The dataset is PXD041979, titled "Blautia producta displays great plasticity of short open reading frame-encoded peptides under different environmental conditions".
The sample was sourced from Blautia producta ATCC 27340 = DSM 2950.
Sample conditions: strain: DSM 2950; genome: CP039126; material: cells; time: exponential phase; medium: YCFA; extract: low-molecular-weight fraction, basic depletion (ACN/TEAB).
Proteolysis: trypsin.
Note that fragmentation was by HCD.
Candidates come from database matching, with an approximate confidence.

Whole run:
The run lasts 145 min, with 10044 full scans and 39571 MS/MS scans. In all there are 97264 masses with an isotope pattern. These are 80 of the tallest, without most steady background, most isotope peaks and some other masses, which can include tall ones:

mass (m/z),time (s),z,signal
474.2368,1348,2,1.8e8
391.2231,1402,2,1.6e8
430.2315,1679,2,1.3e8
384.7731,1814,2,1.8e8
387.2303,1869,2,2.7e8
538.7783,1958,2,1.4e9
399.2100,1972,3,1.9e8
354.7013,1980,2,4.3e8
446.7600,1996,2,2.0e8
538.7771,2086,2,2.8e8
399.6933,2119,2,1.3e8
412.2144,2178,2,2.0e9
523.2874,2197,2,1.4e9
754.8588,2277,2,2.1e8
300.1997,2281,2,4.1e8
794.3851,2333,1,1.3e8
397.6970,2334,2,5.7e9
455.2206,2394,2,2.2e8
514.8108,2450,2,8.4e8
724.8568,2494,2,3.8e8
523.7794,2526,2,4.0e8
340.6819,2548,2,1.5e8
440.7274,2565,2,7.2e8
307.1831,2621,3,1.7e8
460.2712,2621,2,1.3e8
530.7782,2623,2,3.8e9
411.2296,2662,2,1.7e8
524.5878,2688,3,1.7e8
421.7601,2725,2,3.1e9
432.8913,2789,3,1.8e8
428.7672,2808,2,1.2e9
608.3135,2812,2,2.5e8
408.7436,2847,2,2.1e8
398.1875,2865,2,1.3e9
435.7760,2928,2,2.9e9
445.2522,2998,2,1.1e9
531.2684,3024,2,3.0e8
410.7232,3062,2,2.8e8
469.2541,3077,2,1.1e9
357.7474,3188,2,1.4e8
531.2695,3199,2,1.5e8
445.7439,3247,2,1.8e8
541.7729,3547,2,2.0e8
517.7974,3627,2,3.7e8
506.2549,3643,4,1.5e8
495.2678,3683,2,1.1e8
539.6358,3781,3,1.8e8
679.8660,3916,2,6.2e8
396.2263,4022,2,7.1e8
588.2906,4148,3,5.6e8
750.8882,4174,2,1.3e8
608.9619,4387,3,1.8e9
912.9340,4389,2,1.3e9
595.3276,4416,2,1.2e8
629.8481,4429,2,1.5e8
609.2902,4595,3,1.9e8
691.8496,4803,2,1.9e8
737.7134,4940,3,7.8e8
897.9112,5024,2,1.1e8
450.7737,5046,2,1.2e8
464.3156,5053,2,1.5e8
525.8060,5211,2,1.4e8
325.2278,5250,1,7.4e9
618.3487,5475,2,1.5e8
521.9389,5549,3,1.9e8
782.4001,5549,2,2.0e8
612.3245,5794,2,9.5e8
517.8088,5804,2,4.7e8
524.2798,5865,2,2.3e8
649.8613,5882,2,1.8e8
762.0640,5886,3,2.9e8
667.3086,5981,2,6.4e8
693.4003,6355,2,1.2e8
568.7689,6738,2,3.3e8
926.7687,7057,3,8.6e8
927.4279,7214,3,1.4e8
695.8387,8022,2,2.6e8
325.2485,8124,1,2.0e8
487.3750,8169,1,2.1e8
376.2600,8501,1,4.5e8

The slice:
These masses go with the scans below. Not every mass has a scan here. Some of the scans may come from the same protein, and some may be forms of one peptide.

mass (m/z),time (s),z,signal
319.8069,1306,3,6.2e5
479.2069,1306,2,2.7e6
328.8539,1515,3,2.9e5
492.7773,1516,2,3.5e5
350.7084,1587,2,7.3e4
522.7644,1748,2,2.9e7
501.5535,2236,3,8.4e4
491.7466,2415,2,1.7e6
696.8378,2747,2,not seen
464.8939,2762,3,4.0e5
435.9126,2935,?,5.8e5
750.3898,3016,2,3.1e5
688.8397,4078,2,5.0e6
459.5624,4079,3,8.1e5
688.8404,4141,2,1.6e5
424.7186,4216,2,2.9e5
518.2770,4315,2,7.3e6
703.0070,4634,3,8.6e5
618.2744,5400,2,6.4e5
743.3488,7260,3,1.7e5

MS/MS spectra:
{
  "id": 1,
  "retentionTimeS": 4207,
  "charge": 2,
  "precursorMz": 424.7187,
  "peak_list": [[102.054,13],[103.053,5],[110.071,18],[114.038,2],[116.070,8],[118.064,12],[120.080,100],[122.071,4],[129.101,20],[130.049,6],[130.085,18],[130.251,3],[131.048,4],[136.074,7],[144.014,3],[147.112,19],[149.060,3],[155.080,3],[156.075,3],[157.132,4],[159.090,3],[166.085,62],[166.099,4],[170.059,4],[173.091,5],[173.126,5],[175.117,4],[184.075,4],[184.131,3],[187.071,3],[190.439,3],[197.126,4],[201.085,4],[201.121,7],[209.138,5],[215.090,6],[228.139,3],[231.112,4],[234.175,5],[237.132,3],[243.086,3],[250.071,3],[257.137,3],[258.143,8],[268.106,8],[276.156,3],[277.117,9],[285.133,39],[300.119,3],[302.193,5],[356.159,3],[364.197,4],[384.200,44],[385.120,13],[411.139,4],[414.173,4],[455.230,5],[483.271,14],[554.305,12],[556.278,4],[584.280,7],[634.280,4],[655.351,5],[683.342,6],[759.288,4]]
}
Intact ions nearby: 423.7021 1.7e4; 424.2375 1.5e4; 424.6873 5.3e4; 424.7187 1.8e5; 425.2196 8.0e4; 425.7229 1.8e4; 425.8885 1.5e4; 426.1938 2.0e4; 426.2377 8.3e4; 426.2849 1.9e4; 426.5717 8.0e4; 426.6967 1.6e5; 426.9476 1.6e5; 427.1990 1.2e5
Match: FHVVAEF
Chance of being right: 90%
Could also be: none close
From: Phage tail tape measure protein (GXM18_17955, A0ABX6JAQ7)
Peak identities:
| m/z | ion |
|---|---|
| 166.09 | y1 +F |
| 285.13 | b2 +FH |
| 384.20 | b3 +V |
| 483.27 | b4 +V |
| 554.31 | b5 +A |
| 683.34 | b6 +E |
| 277.12 | y2-H2O |
| 257.14 | a2 |
| 655.35 | a6 |
| 173.09 | int(AE-CO) |
| 201.09 | int(AE) |
| 209.14 | int(HV-CO) |
| 237.13 | int(HV) |
| 102.05 | immonium E |
| 110.07 | immonium H |
| 120.08 | immonium F |

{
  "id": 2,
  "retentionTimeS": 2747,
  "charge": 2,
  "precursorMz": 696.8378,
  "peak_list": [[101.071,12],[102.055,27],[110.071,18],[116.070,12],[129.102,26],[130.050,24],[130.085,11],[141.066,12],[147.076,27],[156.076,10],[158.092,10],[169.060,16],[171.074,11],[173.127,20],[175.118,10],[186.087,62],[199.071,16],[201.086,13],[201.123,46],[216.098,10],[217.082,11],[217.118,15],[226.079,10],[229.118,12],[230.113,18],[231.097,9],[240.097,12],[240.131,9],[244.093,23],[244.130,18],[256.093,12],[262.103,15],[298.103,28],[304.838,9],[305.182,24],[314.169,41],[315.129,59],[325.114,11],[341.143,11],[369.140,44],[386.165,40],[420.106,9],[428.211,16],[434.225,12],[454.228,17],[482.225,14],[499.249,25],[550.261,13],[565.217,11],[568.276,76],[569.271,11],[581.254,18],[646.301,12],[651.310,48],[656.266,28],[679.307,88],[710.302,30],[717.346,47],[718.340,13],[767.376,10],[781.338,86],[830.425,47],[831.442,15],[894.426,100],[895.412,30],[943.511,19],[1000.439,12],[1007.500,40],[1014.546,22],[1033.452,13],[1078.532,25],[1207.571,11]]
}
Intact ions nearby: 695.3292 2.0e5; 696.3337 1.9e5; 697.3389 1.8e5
Match: ANEALIAEM[Oxidation]ETGK
Chance of being right: 99%
Could also be: none close
From: DUF6673 domain-containing protein (GXM18_27475, A0ABX6JF96)
Peak identities:
| m/z | ion |
|---|---|
| 305.18 | y3 +TGK |
| 434.23 | y4 +E |
| 581.25 | y5 +M[Oxidation] |
| 710.30 | y6 +E |
| 781.34 | y7 +A |
| 894.43 | y8 +I |
| 1007.50 | y9 +L |
| 1078.53 | y10 +A |
| 1207.57 | y11 +E |
| 186.09 | b2 +AN |
| 315.13 | b3 +E |
| 386.17 | b4 +A |
| 499.25 | b5 +L |
| 129.10 | y1-H2O |
| 130.09 | y1-NH3 |
| 646.30 | y6-CH4SO |
| 830.43 | y8-CH4SO |
| 943.51 | y9-CH4SO |
| 1014.55 | y10-CH4SO |
| 169.06 | b2-NH3 |
| 298.10 | b3-NH3 |
| 369.14 | b4-NH3 |
| 482.23 | b5-NH3 |
| 158.09 | a2 |
| 314.17 | int(EAL) |
| 428.21 | int(NEAL) |
| 102.06 | immonium E |

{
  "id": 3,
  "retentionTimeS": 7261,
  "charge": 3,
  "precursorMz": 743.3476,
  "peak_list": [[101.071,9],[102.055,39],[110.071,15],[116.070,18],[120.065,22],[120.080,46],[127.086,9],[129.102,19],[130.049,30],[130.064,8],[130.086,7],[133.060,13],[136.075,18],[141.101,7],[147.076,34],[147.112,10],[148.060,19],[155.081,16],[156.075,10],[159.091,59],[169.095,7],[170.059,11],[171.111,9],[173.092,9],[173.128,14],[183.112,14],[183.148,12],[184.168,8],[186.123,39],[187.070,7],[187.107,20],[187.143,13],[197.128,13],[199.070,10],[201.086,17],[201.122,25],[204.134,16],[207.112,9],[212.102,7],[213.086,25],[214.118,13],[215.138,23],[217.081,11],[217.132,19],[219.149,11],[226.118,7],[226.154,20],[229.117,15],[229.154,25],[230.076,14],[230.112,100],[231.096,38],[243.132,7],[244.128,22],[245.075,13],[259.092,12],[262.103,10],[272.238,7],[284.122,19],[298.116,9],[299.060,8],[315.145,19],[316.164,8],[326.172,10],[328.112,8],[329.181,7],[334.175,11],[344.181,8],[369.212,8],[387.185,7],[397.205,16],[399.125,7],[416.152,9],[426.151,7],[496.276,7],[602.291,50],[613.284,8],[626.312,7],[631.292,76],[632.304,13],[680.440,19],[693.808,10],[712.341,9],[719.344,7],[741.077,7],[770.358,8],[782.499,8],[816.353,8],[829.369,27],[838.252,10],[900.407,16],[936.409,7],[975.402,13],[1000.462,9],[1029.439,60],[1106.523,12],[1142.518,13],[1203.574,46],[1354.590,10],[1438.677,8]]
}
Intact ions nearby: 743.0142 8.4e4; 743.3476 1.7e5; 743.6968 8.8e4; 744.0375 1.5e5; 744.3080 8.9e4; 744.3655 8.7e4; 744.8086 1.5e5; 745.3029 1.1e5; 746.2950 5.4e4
Match: DNWQFVSFPGLSHMFTEGK with an M+1 precursor
Chance of being right: 99%
Could also be: none close
From: Alpha/beta fold hydrolase (GXM18_16110, A0ABX6J9V0)
Peak identities:
| m/z | ion |
|---|---|
| 147.11 | y1 +K |
| 204.13 | y2 +G |
| 712.34 | y6 |
| 936.41 | y8 +SH |
| 1106.52 | y10 +GL |
| 1203.57 | y11 +P |
| 602.29 | y11²⁺ |
| 719.34 | y13²⁺ +SF |
| 230.08 | b2 +DN |
| 416.15 | b3 +W |
| 129.10 | y1-H2O |
| 130.09 | y1-NH3 |
| 186.12 | y2-H2O |
| 187.11 | y2-NH3 |
| 399.13 | b3-NH3 |
| 101.07 | immonium Q |
| 102.06 | immonium E |
| 110.07 | immonium H |
| 120.08 | immonium F |
| 159.09 | immonium W |

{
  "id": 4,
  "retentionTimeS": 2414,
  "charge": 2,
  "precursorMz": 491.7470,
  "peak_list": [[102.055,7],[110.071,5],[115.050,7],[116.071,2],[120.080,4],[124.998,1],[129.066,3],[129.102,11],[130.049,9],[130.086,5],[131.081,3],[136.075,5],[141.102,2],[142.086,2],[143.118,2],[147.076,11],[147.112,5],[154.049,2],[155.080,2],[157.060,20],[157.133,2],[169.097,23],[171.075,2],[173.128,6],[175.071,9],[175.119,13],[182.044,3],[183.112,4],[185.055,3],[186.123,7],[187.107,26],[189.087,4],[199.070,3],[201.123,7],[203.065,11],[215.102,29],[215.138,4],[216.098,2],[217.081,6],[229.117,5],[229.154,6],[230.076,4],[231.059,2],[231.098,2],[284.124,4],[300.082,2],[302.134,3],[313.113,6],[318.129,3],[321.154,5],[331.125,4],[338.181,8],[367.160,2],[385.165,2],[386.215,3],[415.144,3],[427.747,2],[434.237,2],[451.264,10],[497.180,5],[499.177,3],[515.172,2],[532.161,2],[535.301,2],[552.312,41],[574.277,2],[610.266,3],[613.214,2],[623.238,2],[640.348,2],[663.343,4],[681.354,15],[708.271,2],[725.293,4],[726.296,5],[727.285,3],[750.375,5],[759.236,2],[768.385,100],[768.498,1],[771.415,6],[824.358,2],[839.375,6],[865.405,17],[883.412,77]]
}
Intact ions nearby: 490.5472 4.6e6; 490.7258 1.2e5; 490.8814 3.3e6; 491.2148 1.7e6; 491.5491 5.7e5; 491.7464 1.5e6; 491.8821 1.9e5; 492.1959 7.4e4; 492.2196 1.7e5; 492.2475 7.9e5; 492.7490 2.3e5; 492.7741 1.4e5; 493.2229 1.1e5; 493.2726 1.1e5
Match: VDSETLYR
Chance of being right: 99%
Could also be: none close
From: Phage tail tape measure protein (GXM18_17955, A0ABX6JAQ7)
Peak identities:
| m/z | ion |
|---|---|
| 175.12 | y1 +R |
| 338.18 | y2 +Y |
| 451.26 | y3 +L |
| 552.31 | y4 +T |
| 681.35 | y5 +E |
| 768.39 | y6 +S |
| 883.41 | y7 +D |
| 215.10 | b2 +VD |
| 302.13 | b3 +S |
| 321.15 | y2-NH3 |
| 434.24 | y3-NH3 |
| 663.34 | y5-H2O |
| 750.38 | y6-H2O |
| 865.41 | y7-H2O |
| 284.12 | b3-H2O |
| 187.11 | a2 |
| 175.07 | int(DS-CO) |
| 185.06 | int(DS-H2O) |
| 189.09 | int(SE-CO) |
| 199.07 | int(SE-H2O) |
| 203.07 | int(DS) |
| 215.14 | int(TL) |
| 217.08 | int(SE) |
| 231.10 | int(ET) |
| 318.13 | int(SET) |
| 102.06 | immonium E |
| 136.08 | immonium Y |

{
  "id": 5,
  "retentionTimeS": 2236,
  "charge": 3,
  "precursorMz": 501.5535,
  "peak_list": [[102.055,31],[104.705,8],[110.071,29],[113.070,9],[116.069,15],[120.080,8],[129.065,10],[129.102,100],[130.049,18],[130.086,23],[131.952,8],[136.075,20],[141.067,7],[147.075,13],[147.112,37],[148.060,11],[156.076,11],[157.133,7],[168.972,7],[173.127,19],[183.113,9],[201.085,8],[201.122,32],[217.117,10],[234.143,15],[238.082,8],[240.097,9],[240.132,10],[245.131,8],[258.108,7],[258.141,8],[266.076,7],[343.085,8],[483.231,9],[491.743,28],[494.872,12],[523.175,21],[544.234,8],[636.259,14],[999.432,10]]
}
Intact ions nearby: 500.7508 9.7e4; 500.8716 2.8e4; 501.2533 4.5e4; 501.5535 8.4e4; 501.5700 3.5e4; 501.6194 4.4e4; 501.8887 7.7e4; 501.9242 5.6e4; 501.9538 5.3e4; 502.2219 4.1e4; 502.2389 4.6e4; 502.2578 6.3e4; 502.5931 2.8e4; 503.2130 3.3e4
Match: unknown

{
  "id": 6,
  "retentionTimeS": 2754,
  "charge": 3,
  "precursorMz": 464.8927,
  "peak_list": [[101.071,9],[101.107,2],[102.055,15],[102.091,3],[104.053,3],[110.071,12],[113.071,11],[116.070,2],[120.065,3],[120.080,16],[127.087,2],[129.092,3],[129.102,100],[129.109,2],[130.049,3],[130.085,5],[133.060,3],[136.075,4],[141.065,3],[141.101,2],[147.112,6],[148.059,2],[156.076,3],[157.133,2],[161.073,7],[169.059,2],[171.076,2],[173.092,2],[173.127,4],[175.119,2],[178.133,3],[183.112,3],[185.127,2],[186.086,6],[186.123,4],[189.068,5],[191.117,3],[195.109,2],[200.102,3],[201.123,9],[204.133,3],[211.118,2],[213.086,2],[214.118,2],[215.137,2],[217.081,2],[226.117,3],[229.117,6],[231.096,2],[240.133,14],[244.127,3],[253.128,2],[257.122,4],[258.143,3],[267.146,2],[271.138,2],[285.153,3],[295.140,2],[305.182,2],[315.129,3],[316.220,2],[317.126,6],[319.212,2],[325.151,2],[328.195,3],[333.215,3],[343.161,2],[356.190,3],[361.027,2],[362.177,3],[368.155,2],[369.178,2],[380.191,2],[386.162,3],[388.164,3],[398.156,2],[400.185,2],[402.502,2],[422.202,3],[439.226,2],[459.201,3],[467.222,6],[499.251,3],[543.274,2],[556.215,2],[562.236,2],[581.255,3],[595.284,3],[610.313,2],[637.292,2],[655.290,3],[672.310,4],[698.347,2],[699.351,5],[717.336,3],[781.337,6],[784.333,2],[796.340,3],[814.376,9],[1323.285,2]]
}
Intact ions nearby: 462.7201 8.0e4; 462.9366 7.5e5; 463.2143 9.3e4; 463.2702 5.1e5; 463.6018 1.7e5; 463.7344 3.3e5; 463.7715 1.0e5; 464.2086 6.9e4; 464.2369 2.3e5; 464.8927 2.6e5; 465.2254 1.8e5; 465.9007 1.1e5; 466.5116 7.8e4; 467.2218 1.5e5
The same neutral mass as scan 2, in a different charge state and at about the same time. Recurring here: that scan's b2, b3, b4, b5, y3, y5 and y7.
Match: ANEALIAEM[Oxidation]ETGK
Chance of being right: 90%
Could also be: none close
From: DUF6673 domain-containing protein (GXM18_27475, A0ABX6JF96)
Peak identities:
| m/z | ion |
|---|---|
| 147.11 | y1 +K |
| 204.13 | y2 +G |
| 305.18 | y3 +T |
| 581.26 | y5 +M[Oxidation]E |
| 781.34 | y7 +AE |
| 186.09 | b2 +AN |
| 315.13 | b3 +E |
| 386.16 | b4 +A |
| 499.25 | b5 +L |
| 129.10 | y1-H2O |
| 130.09 | y1-NH3 |
| 186.12 | y2-H2O |
| 717.34 | y7-CH4SO |
| 595.28 | y11-H2O²⁺ |
| 169.06 | b2-NH3 |
| 368.16 | b4-H2O |
| 101.11 | immonium K |
| 102.06 | immonium E |
| 104.05 | immonium M |

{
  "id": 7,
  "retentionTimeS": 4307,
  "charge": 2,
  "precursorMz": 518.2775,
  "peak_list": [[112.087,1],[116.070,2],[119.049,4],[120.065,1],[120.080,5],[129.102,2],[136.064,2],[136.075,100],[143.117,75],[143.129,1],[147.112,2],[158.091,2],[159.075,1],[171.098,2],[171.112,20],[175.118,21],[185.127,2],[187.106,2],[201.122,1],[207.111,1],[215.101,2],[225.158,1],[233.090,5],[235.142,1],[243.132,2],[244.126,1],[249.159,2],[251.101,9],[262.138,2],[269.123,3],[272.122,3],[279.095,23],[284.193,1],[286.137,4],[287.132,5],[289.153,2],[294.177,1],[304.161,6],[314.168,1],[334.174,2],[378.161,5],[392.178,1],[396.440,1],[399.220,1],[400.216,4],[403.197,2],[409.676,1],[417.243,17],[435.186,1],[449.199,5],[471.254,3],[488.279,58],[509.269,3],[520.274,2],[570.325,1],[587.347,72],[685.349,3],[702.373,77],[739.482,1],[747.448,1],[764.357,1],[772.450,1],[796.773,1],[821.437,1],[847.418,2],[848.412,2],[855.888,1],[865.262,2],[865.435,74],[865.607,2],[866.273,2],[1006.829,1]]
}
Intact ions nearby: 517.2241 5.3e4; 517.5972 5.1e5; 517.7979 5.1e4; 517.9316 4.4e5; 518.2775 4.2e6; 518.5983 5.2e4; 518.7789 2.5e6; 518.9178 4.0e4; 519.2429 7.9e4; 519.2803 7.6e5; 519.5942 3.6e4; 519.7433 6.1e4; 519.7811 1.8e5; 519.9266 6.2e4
Match: GLYDVALER
Chance of being right: 99%
Could also be: none close
From: Phosphoribosyl-ATP pyrophosphatase (hisE, A0ABX6J8F4)
Peak identities:
| m/z | ion |
|---|---|
| 175.12 | y1 +R |
| 304.16 | y2 +E |
| 417.24 | y3 +L |
| 488.28 | y4 +A |
| 587.35 | y5 +V |
| 294.18 | y5²⁺ |
| 702.37 | y6 +D |
| 865.44 | y7 +Y |
| 171.11 | b2 +GL |
| 334.17 | b3 +Y |
| 449.20 | b4 +D |
| 158.09 | y1-NH3 |
| 287.13 | y2-NH3 |
| 400.22 | y3-NH3 |
| 471.25 | y4-NH3 |
| 570.33 | y5-NH3 |
| 685.35 | y6-NH3 |
| 847.42 | y7-H2O |
| 848.41 | y7-NH3 |
| 143.12 | a2 |
| 509.27 | parent-H2O²⁺ |
| 185.13 | int(AL) |
| 187.11 | int(DV-CO) |
| 215.10 | int(DV) |
| 243.13 | int(LE) |
| 251.10 | int(YD-CO) |
| 279.10 | int(YD) |
| 284.19 | int(VAL) |
| 286.14 | int(DVA) |
| 314.17 | int(ALE) |
| 378.16 | int(YDV) |
| 392.18 | int(LYD) |
| 399.22 | int(DVAL) |
| 112.09 | immonium R-NH3 |
| 136.08 | immonium Y |

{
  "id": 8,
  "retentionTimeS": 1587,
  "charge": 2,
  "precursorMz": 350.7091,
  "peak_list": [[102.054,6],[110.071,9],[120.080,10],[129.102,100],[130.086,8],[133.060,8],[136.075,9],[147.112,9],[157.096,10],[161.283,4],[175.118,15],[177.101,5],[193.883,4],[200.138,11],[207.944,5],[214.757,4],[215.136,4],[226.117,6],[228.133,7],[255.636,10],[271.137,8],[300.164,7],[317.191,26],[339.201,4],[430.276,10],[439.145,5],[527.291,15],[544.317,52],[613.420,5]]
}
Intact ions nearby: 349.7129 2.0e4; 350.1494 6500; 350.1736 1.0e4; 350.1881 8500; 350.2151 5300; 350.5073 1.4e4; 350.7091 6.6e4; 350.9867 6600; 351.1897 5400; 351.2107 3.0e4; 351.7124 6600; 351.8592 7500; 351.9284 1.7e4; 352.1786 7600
Match: GVNIAAR
Chance of being right: 98%
Could also be: none close
From: PARP-type domain-containing protein (GXM18_27360, A0ABX6JFD8)
Peak identities:
| m/z | ion |
|---|---|
| 175.12 | y1 +R |
| 317.19 | y3 +AA |
| 430.28 | y4 +I |
| 544.32 | y5 +N |
| 157.10 | b2 +GV |
| 271.14 | b3 +N |
| 300.16 | y3-NH3 |
| 527.29 | y5-NH3 |
| 129.10 | a2 |
| 200.14 | int(NI-CO) |
| 228.13 | int(NI) |

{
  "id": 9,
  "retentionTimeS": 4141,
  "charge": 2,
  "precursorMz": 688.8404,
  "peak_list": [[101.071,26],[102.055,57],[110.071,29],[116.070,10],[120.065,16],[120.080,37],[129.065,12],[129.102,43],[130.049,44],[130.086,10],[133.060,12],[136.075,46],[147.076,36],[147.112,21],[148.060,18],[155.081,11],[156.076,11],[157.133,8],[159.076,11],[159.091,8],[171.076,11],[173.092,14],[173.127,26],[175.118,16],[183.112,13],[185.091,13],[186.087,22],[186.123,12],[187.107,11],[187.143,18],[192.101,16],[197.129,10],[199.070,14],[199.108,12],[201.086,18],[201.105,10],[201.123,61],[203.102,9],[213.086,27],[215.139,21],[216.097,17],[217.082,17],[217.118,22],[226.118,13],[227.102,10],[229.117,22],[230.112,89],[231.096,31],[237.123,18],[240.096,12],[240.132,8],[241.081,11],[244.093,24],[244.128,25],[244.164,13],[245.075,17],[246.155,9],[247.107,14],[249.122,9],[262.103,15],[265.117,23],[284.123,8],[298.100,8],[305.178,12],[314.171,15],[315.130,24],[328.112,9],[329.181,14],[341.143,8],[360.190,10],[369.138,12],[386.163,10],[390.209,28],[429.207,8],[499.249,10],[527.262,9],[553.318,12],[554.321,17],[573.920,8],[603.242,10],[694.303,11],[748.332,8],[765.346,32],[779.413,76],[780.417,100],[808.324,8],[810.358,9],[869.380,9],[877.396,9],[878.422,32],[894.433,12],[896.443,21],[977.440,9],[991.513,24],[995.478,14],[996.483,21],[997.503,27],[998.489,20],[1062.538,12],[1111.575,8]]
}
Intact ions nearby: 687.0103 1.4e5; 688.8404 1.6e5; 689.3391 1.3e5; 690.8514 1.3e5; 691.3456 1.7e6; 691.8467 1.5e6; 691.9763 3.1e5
Against scan 6, the neutral mass is about 15.99 Da lighter. Recurring here: that scan's b2, b3, b4, b5, y1 and y3. Shifted by that mass: scan 6's y7 to 765.35.
Match: ANEALIAEMETGK
Chance of being right: 90%
Could also be: none close
From: DUF6673 domain-containing protein (GXM18_27475, A0ABX6JF96)
Peak identities:
| m/z | ion |
|---|---|
| 147.11 | y1 +K |
| 305.18 | y3 +TG |
| 694.30 | y6 +EME |
| 765.35 | y7 +A |
| 878.42 | y8 +I |
| 991.51 | y9 +L |
| 1062.54 | y10 +A |
| 186.09 | b2 +AN |
| 315.13 | b3 +E |
| 386.16 | b4 +A |
| 499.25 | b5 +L |
| 129.10 | y1-H2O |
| 130.09 | y1-NH3 |
| 186.12 | y2-H2O |
| 187.11 | y2-NH3 |
| 748.33 | y7-NH3 |
| 298.10 | b3-NH3 |
| 369.14 | b4-NH3 |
| 102.06 | immonium E |

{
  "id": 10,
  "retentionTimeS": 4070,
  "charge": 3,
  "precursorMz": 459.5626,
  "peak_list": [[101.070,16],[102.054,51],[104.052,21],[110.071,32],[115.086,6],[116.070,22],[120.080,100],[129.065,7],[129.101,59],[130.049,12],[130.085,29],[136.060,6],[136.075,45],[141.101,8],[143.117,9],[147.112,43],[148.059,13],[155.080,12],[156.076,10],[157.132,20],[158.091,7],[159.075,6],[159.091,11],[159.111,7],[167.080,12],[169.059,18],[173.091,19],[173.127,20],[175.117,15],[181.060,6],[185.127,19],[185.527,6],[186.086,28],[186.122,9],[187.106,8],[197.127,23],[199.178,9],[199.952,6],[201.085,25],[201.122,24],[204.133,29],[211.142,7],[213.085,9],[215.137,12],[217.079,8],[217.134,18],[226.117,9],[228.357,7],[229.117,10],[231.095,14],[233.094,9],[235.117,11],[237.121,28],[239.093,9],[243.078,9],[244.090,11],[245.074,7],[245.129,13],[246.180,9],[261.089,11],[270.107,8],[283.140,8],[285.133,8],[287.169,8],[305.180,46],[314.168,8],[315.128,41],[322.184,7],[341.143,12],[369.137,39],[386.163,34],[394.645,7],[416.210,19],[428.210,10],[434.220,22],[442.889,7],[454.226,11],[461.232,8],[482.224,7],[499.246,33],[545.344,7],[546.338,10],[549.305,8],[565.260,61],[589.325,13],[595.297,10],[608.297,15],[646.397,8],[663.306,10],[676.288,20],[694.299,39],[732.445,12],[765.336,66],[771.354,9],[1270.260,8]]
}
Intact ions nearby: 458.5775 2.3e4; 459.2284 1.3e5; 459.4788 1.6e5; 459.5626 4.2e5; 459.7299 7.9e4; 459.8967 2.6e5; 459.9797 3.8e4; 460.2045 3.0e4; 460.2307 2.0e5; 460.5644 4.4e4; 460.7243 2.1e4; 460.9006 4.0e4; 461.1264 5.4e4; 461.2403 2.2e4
The same neutral mass as scan 9, at another charge. Shared peaks include scan 9's b2, b3, b4, b5, y1, y3, y6 and y7.
Match: ANEALIAEMETGK
Chance of being right: 99%
Could also be: none close
From: DUF6673 domain-containing protein (GXM18_27475, A0ABX6JF96)
Peak identities:
| m/z | ion |
|---|---|
| 147.11 | y1 +K |
| 204.13 | y2 +G |
| 305.18 | y3 +T |
| 434.22 | y4 +E |
| 565.26 | y5 +M |
| 694.30 | y6 +E |
| 765.34 | y7 +A |
| 186.09 | b2 +AN |
| 315.13 | b3 +E |
| 386.16 | b4 +A |
| 499.25 | b5 +L |
| 129.10 | y1-H2O |
| 130.09 | y1-NH3 |
| 186.12 | y2-H2O |
| 187.11 | y2-NH3 |
| 287.17 | y3-H2O |
| 416.21 | y4-H2O |
| 676.29 | y6-H2O |
| 169.06 | b2-NH3 |
| 369.14 | b4-NH3 |
| 482.22 | b5-NH3 |
| 158.09 | a2 |
| 314.17 | int(EAL) |
| 428.21 | int(NEAL) |
| 102.05 | immonium E |
| 104.05 | immonium M |

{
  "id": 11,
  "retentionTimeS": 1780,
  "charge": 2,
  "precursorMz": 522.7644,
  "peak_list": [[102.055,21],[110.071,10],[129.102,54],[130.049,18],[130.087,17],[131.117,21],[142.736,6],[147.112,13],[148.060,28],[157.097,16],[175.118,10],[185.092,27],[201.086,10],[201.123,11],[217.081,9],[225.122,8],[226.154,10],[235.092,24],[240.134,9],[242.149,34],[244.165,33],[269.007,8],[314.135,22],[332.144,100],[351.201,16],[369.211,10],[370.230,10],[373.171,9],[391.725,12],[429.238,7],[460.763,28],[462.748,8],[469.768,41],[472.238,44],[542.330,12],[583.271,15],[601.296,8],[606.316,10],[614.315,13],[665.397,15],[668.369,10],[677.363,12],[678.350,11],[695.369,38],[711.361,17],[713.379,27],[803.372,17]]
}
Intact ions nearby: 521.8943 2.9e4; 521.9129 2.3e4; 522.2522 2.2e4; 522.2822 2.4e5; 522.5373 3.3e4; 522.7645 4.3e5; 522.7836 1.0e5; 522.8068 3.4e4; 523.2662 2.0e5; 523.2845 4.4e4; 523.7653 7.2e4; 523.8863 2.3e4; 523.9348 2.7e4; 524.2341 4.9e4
Match: unknown

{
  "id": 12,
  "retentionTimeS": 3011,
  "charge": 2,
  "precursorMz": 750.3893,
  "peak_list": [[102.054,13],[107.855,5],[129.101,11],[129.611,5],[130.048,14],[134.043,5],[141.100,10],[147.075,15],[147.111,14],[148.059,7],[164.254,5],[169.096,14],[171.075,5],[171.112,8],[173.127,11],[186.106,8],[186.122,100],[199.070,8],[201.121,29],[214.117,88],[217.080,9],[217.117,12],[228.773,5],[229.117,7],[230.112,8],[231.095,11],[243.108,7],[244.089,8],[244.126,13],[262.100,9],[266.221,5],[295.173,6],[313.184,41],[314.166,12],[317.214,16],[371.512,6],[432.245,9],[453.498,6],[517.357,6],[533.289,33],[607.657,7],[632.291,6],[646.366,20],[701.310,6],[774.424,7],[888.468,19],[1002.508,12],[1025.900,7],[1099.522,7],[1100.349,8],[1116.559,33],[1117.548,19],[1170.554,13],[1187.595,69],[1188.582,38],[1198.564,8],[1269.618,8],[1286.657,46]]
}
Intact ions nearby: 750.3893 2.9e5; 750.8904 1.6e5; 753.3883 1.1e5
Match: NVVANNNQITDGIK
Chance of being right: 90%
Could also be: none close
From: Phage tail tape measure protein (GXM18_17955, A0ABX6JAQ7)
Peak identities:
| m/z | ion |
|---|---|
| 147.11 | y1 +K |
| 317.21 | y3 +GI |
| 432.25 | y4 +D |
| 533.29 | y5 +T |
| 646.37 | y6 +I |
| 774.42 | y7 +Q |
| 888.47 | y8 +N |
| 1002.51 | y9 +N |
| 1116.56 | y10 +N |
| 1187.60 | y11 +A |
| 1286.66 | y12 +V |
| 214.12 | b2 +NV |
| 313.18 | b3 +V |
| 129.10 | y1-H2O |
| 1099.52 | y10-NH3 |
| 1170.55 | y11-NH3 |
| 1269.62 | y12-NH3 |
| 295.17 | b3-H2O |
| 186.12 | a2 |
| 171.11 | int(VA) |
| 199.07 | int(TD-H2O) |
| 217.08 | int(TD) |
| 243.11 | int(NQ) |

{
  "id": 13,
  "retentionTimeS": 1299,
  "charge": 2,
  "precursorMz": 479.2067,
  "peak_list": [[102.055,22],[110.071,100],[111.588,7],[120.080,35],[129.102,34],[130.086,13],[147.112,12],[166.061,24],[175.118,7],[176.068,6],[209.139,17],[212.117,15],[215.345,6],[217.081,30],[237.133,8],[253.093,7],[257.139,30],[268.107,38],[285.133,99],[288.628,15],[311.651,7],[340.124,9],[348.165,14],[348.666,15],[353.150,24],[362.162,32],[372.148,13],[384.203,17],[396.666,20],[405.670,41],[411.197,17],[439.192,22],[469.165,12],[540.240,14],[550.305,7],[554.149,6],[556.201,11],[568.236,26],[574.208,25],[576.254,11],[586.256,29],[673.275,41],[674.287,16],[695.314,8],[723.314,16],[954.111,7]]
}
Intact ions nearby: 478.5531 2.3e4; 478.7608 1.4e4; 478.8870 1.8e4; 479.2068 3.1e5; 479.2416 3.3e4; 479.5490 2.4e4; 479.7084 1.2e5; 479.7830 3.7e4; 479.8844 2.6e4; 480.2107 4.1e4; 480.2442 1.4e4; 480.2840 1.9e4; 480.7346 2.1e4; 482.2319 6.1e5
Match: FHVSDHES
Chance of being right: 99%
Could also be: none close
From: Phosphoribosyl-ATP pyrophosphatase (hisE, A0ABX6J8F4)
Peak identities:
| m/z | ion |
|---|---|
| 372.15 | y3 +HES |
| 574.21 | y5 +SD |
| 673.28 | y6 +V |
| 405.67 | y7²⁺ +H |
| 285.13 | b2 +FH |
| 384.20 | b3 +V |
| 586.26 | b5 +SD |
| 723.31 | b6 +H |
| 362.16 | b6²⁺ |
| 217.08 | y2-H2O |
| 469.17 | y4-H2O |
| 556.20 | y5-H2O |
| 396.67 | y7-H2O²⁺ |
| 257.14 | a2 |
| 209.14 | int(HV-CO) |
| 237.13 | int(HV) |
| 253.09 | int(DH) |
| 340.12 | int(SDH) |
| 439.19 | int(HVSD) |
| 102.06 | immonium E |
| 110.07 | immonium H |
| 120.08 | immonium F |

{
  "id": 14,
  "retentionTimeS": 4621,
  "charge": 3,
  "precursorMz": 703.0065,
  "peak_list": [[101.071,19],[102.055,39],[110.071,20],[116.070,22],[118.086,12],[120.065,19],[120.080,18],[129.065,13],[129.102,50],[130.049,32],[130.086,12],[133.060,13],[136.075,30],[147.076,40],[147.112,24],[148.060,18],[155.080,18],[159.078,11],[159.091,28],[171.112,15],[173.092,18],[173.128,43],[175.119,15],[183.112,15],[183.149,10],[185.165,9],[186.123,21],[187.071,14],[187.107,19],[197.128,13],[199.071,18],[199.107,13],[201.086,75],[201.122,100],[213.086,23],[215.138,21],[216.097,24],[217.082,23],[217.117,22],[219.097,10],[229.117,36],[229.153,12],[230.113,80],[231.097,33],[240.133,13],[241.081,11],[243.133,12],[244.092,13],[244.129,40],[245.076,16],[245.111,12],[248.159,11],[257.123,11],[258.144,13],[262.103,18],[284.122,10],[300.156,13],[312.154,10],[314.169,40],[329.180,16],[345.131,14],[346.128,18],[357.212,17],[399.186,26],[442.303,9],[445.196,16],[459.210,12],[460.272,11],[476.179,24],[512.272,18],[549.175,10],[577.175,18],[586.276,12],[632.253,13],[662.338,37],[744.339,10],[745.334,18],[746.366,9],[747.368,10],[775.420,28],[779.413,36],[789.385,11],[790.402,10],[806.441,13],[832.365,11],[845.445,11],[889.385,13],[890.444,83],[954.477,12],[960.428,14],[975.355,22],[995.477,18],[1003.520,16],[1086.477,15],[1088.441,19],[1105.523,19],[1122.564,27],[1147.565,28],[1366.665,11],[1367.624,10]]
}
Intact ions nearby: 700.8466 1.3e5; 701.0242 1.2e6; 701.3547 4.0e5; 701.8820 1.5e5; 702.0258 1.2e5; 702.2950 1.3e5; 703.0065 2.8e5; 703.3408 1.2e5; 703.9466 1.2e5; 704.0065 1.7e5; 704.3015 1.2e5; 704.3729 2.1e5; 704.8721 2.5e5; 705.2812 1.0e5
Match: TDKDDGISGAGSIDLSDEIAK
Chance of being right: 99%
Could also be: none close
From: Phage tail tape measure protein (GXM18_17955, A0ABX6JAQ7)
Peak identities:
| m/z | ion |
|---|---|
| 147.11 | y1 +K |
| 460.27 | y4 +EIA |
| 662.34 | y6 +SD |
| 775.42 | y7 +L |
| 890.44 | y8 +D |
| 1003.52 | y9 +I |
| 1147.57 | y11 +GS |
| 217.08 | b2 +TD |
| 173.09 | b3²⁺ +K |
| 632.25 | b6 +DDG |
| 745.33 | b7 +I |
| 832.37 | b8 +S |
| 889.39 | b9 +G |
| 445.20 | b9²⁺ |
| 960.43 | b10 +A |
| 129.10 | y1-H2O |
| 130.09 | y1-NH3 |
| 201.12 | y2-NH3 |
| 199.07 | b2-H2O |
| 1086.48 | b12-H2O |
| 216.10 | int(SGA) |
| 240.13 | int(GIS-H2O) |
| 258.14 | int(GIS) |
| 314.17 | int(EIA) |
| 329.18 | int(ISGA) |
| 102.06 | immonium E |

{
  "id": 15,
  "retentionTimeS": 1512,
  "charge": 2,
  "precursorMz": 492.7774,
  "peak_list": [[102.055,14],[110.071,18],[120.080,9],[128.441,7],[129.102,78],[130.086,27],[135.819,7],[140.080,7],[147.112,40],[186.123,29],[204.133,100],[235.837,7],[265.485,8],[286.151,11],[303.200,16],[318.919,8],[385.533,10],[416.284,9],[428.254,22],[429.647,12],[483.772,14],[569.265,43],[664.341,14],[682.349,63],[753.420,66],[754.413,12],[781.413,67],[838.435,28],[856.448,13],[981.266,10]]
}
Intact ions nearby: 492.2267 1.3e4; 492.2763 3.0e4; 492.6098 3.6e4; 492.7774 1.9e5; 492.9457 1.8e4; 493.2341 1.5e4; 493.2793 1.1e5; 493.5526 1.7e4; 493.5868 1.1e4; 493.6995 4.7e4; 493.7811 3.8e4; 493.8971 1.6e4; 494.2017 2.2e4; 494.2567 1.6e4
Match: ERGPELVGK
Chance of being right: 99%
Could also be: none close
From: Phage tail tape measure protein (GXM18_17955, A0ABX6JAQ7)
Peak identities:
| m/z | ion |
|---|---|
| 147.11 | y1 +K |
| 204.13 | y2 +G |
| 303.20 | y3 +V |
| 416.28 | y4 +L |
| 428.25 | y8²⁺ |
| 286.15 | b2 +ER |
| 569.27 | b5 +GPE |
| 682.35 | b6 +L |
| 781.41 | b7 +V |
| 838.44 | b8 +G |
| 129.10 | y1-H2O |
| 130.09 | y1-NH3 |
| 186.12 | y2-H2O |
| 664.34 | b6-H2O |
| 102.06 | a1 |
| 753.42 | a7 |
| 483.77 | parent-H2O²⁺ |

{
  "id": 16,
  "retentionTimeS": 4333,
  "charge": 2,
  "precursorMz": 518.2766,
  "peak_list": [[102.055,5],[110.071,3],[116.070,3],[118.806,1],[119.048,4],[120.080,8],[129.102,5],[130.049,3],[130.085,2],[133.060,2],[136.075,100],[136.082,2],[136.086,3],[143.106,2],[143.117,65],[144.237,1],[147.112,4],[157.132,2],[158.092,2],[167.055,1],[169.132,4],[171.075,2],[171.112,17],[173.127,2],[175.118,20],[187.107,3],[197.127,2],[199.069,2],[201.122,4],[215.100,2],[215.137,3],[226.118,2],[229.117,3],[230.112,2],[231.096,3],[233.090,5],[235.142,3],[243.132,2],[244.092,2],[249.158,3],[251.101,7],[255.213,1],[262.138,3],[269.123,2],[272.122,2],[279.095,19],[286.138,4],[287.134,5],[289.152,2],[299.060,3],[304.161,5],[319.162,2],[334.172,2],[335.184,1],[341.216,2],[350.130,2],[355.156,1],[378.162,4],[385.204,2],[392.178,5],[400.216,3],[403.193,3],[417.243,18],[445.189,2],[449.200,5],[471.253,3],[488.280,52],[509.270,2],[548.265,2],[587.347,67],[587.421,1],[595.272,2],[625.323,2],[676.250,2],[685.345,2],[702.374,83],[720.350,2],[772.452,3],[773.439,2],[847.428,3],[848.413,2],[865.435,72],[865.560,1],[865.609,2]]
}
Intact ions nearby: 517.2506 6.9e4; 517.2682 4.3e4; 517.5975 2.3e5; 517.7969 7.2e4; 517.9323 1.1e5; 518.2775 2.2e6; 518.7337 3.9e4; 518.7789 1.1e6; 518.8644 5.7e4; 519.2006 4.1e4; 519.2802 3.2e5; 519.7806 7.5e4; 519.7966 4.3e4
The same precursor as scan 7 and at about the same time. Shared peaks include scan 7's b4, y1, y2, y3, y4, y5, y6 and y7.
Match: GLYDVALER
Chance of being right: 99%
Could also be: none close
From: Phosphoribosyl-ATP pyrophosphatase (hisE, A0ABX6J8F4)
Peak identities:
| m/z | ion |
|---|---|
| 175.12 | y1 +R |
| 304.16 | y2 +E |
| 417.24 | y3 +L |
| 488.28 | y4 +A |
| 587.35 | y5 +V |
| 702.37 | y6 +D |
| 865.44 | y7 +Y |
| 171.11 | b2 +GL |
| 334.17 | b3 +Y |
| 449.20 | b4 +D |
| 548.27 | b5 +V |
| 158.09 | y1-NH3 |
| 287.13 | y2-NH3 |
| 400.22 | y3-NH3 |
| 471.25 | y4-NH3 |
| 685.35 | y6-NH3 |
| 847.43 | y7-H2O |
| 848.41 | y7-NH3 |
| 143.12 | a2 |
| 509.27 | parent-H2O²⁺ |
| 187.11 | int(DV-CO) |
| 215.10 | int(DV) |
| 215.14 | int(LE-CO) |
| 243.13 | int(LE) |
| 251.10 | int(YD-CO) |
| 279.10 | int(YD) |
| 286.14 | int(DVA) |
| 378.16 | int(YDV) |
| 392.18 | int(LYD) |
| 102.06 | immonium E |
| 136.08 | immonium Y |

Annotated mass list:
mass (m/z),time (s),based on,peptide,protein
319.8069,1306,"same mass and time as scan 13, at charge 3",FHVSDHES,hisE
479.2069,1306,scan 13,FHVSDHES,hisE
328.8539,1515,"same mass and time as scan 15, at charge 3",ERGPELVGK,Phage tail tape measure protein (A0ABX6JAQ7)
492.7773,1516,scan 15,ERGPELVGK,Phage tail tape measure protein (A0ABX6JAQ7)
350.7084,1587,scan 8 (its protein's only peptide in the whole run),GVNIAAR,PARP-type domain-containing protein (A0ABX6JFD8) (rests on one peptide)
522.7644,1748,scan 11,unlabelled,-
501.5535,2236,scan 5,unlabelled,-
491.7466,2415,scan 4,VDSETLYR,Phage tail tape measure protein (A0ABX6JAQ7)
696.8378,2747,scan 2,ANEALIAEM[Oxidation]ETGK,DUF6673 domain-containing protein (A0ABX6JF96)
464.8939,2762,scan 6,ANEALIAEM[Oxidation]ETGK,DUF6673 domain-containing protein (A0ABX6JF96)
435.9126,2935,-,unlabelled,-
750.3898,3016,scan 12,NVVANNNQITDGIK,Phage tail tape measure protein (A0ABX6JAQ7)
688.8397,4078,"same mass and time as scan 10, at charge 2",ANEALIAEMETGK,DUF6673 domain-containing protein (A0ABX6JF96)
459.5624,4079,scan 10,ANEALIAEMETGK,DUF6673 domain-containing protein (A0ABX6JF96)
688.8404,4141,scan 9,ANEALIAEMETGK,DUF6673 domain-containing protein (A0ABX6JF96)
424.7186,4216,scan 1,FHVVAEF,Phage tail tape measure protein (A0ABX6JAQ7)
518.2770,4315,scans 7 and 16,GLYDVALER,hisE
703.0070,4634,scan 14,TDKDDGISGAGSIDLSDEIAK,Phage tail tape measure protein (A0ABX6JAQ7)
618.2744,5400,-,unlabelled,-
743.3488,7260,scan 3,DNWQFVSFPGLSHMFTEGK with an M+1 precursor,Alpha/beta fold hydrolase (A0ABX6J9V0)

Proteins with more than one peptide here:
- Scans 1, 4, 12, 14 and 15: 5 peptides of Phage tail tape measure protein (GXM18_17955, A0ABX6JAQ7). These scans cover residues 629-649, 1372-1380, 1385-1398, 1430-1437 and 1450-1456 of its 1456 residues.
- Scans 7, 13 and 16: 2 peptides of Phosphoribosyl-ATP pyrophosphatase (hisE, A0ABX6J8F4). These scans cover residues 7-15 and 101-108 of its 108 residues.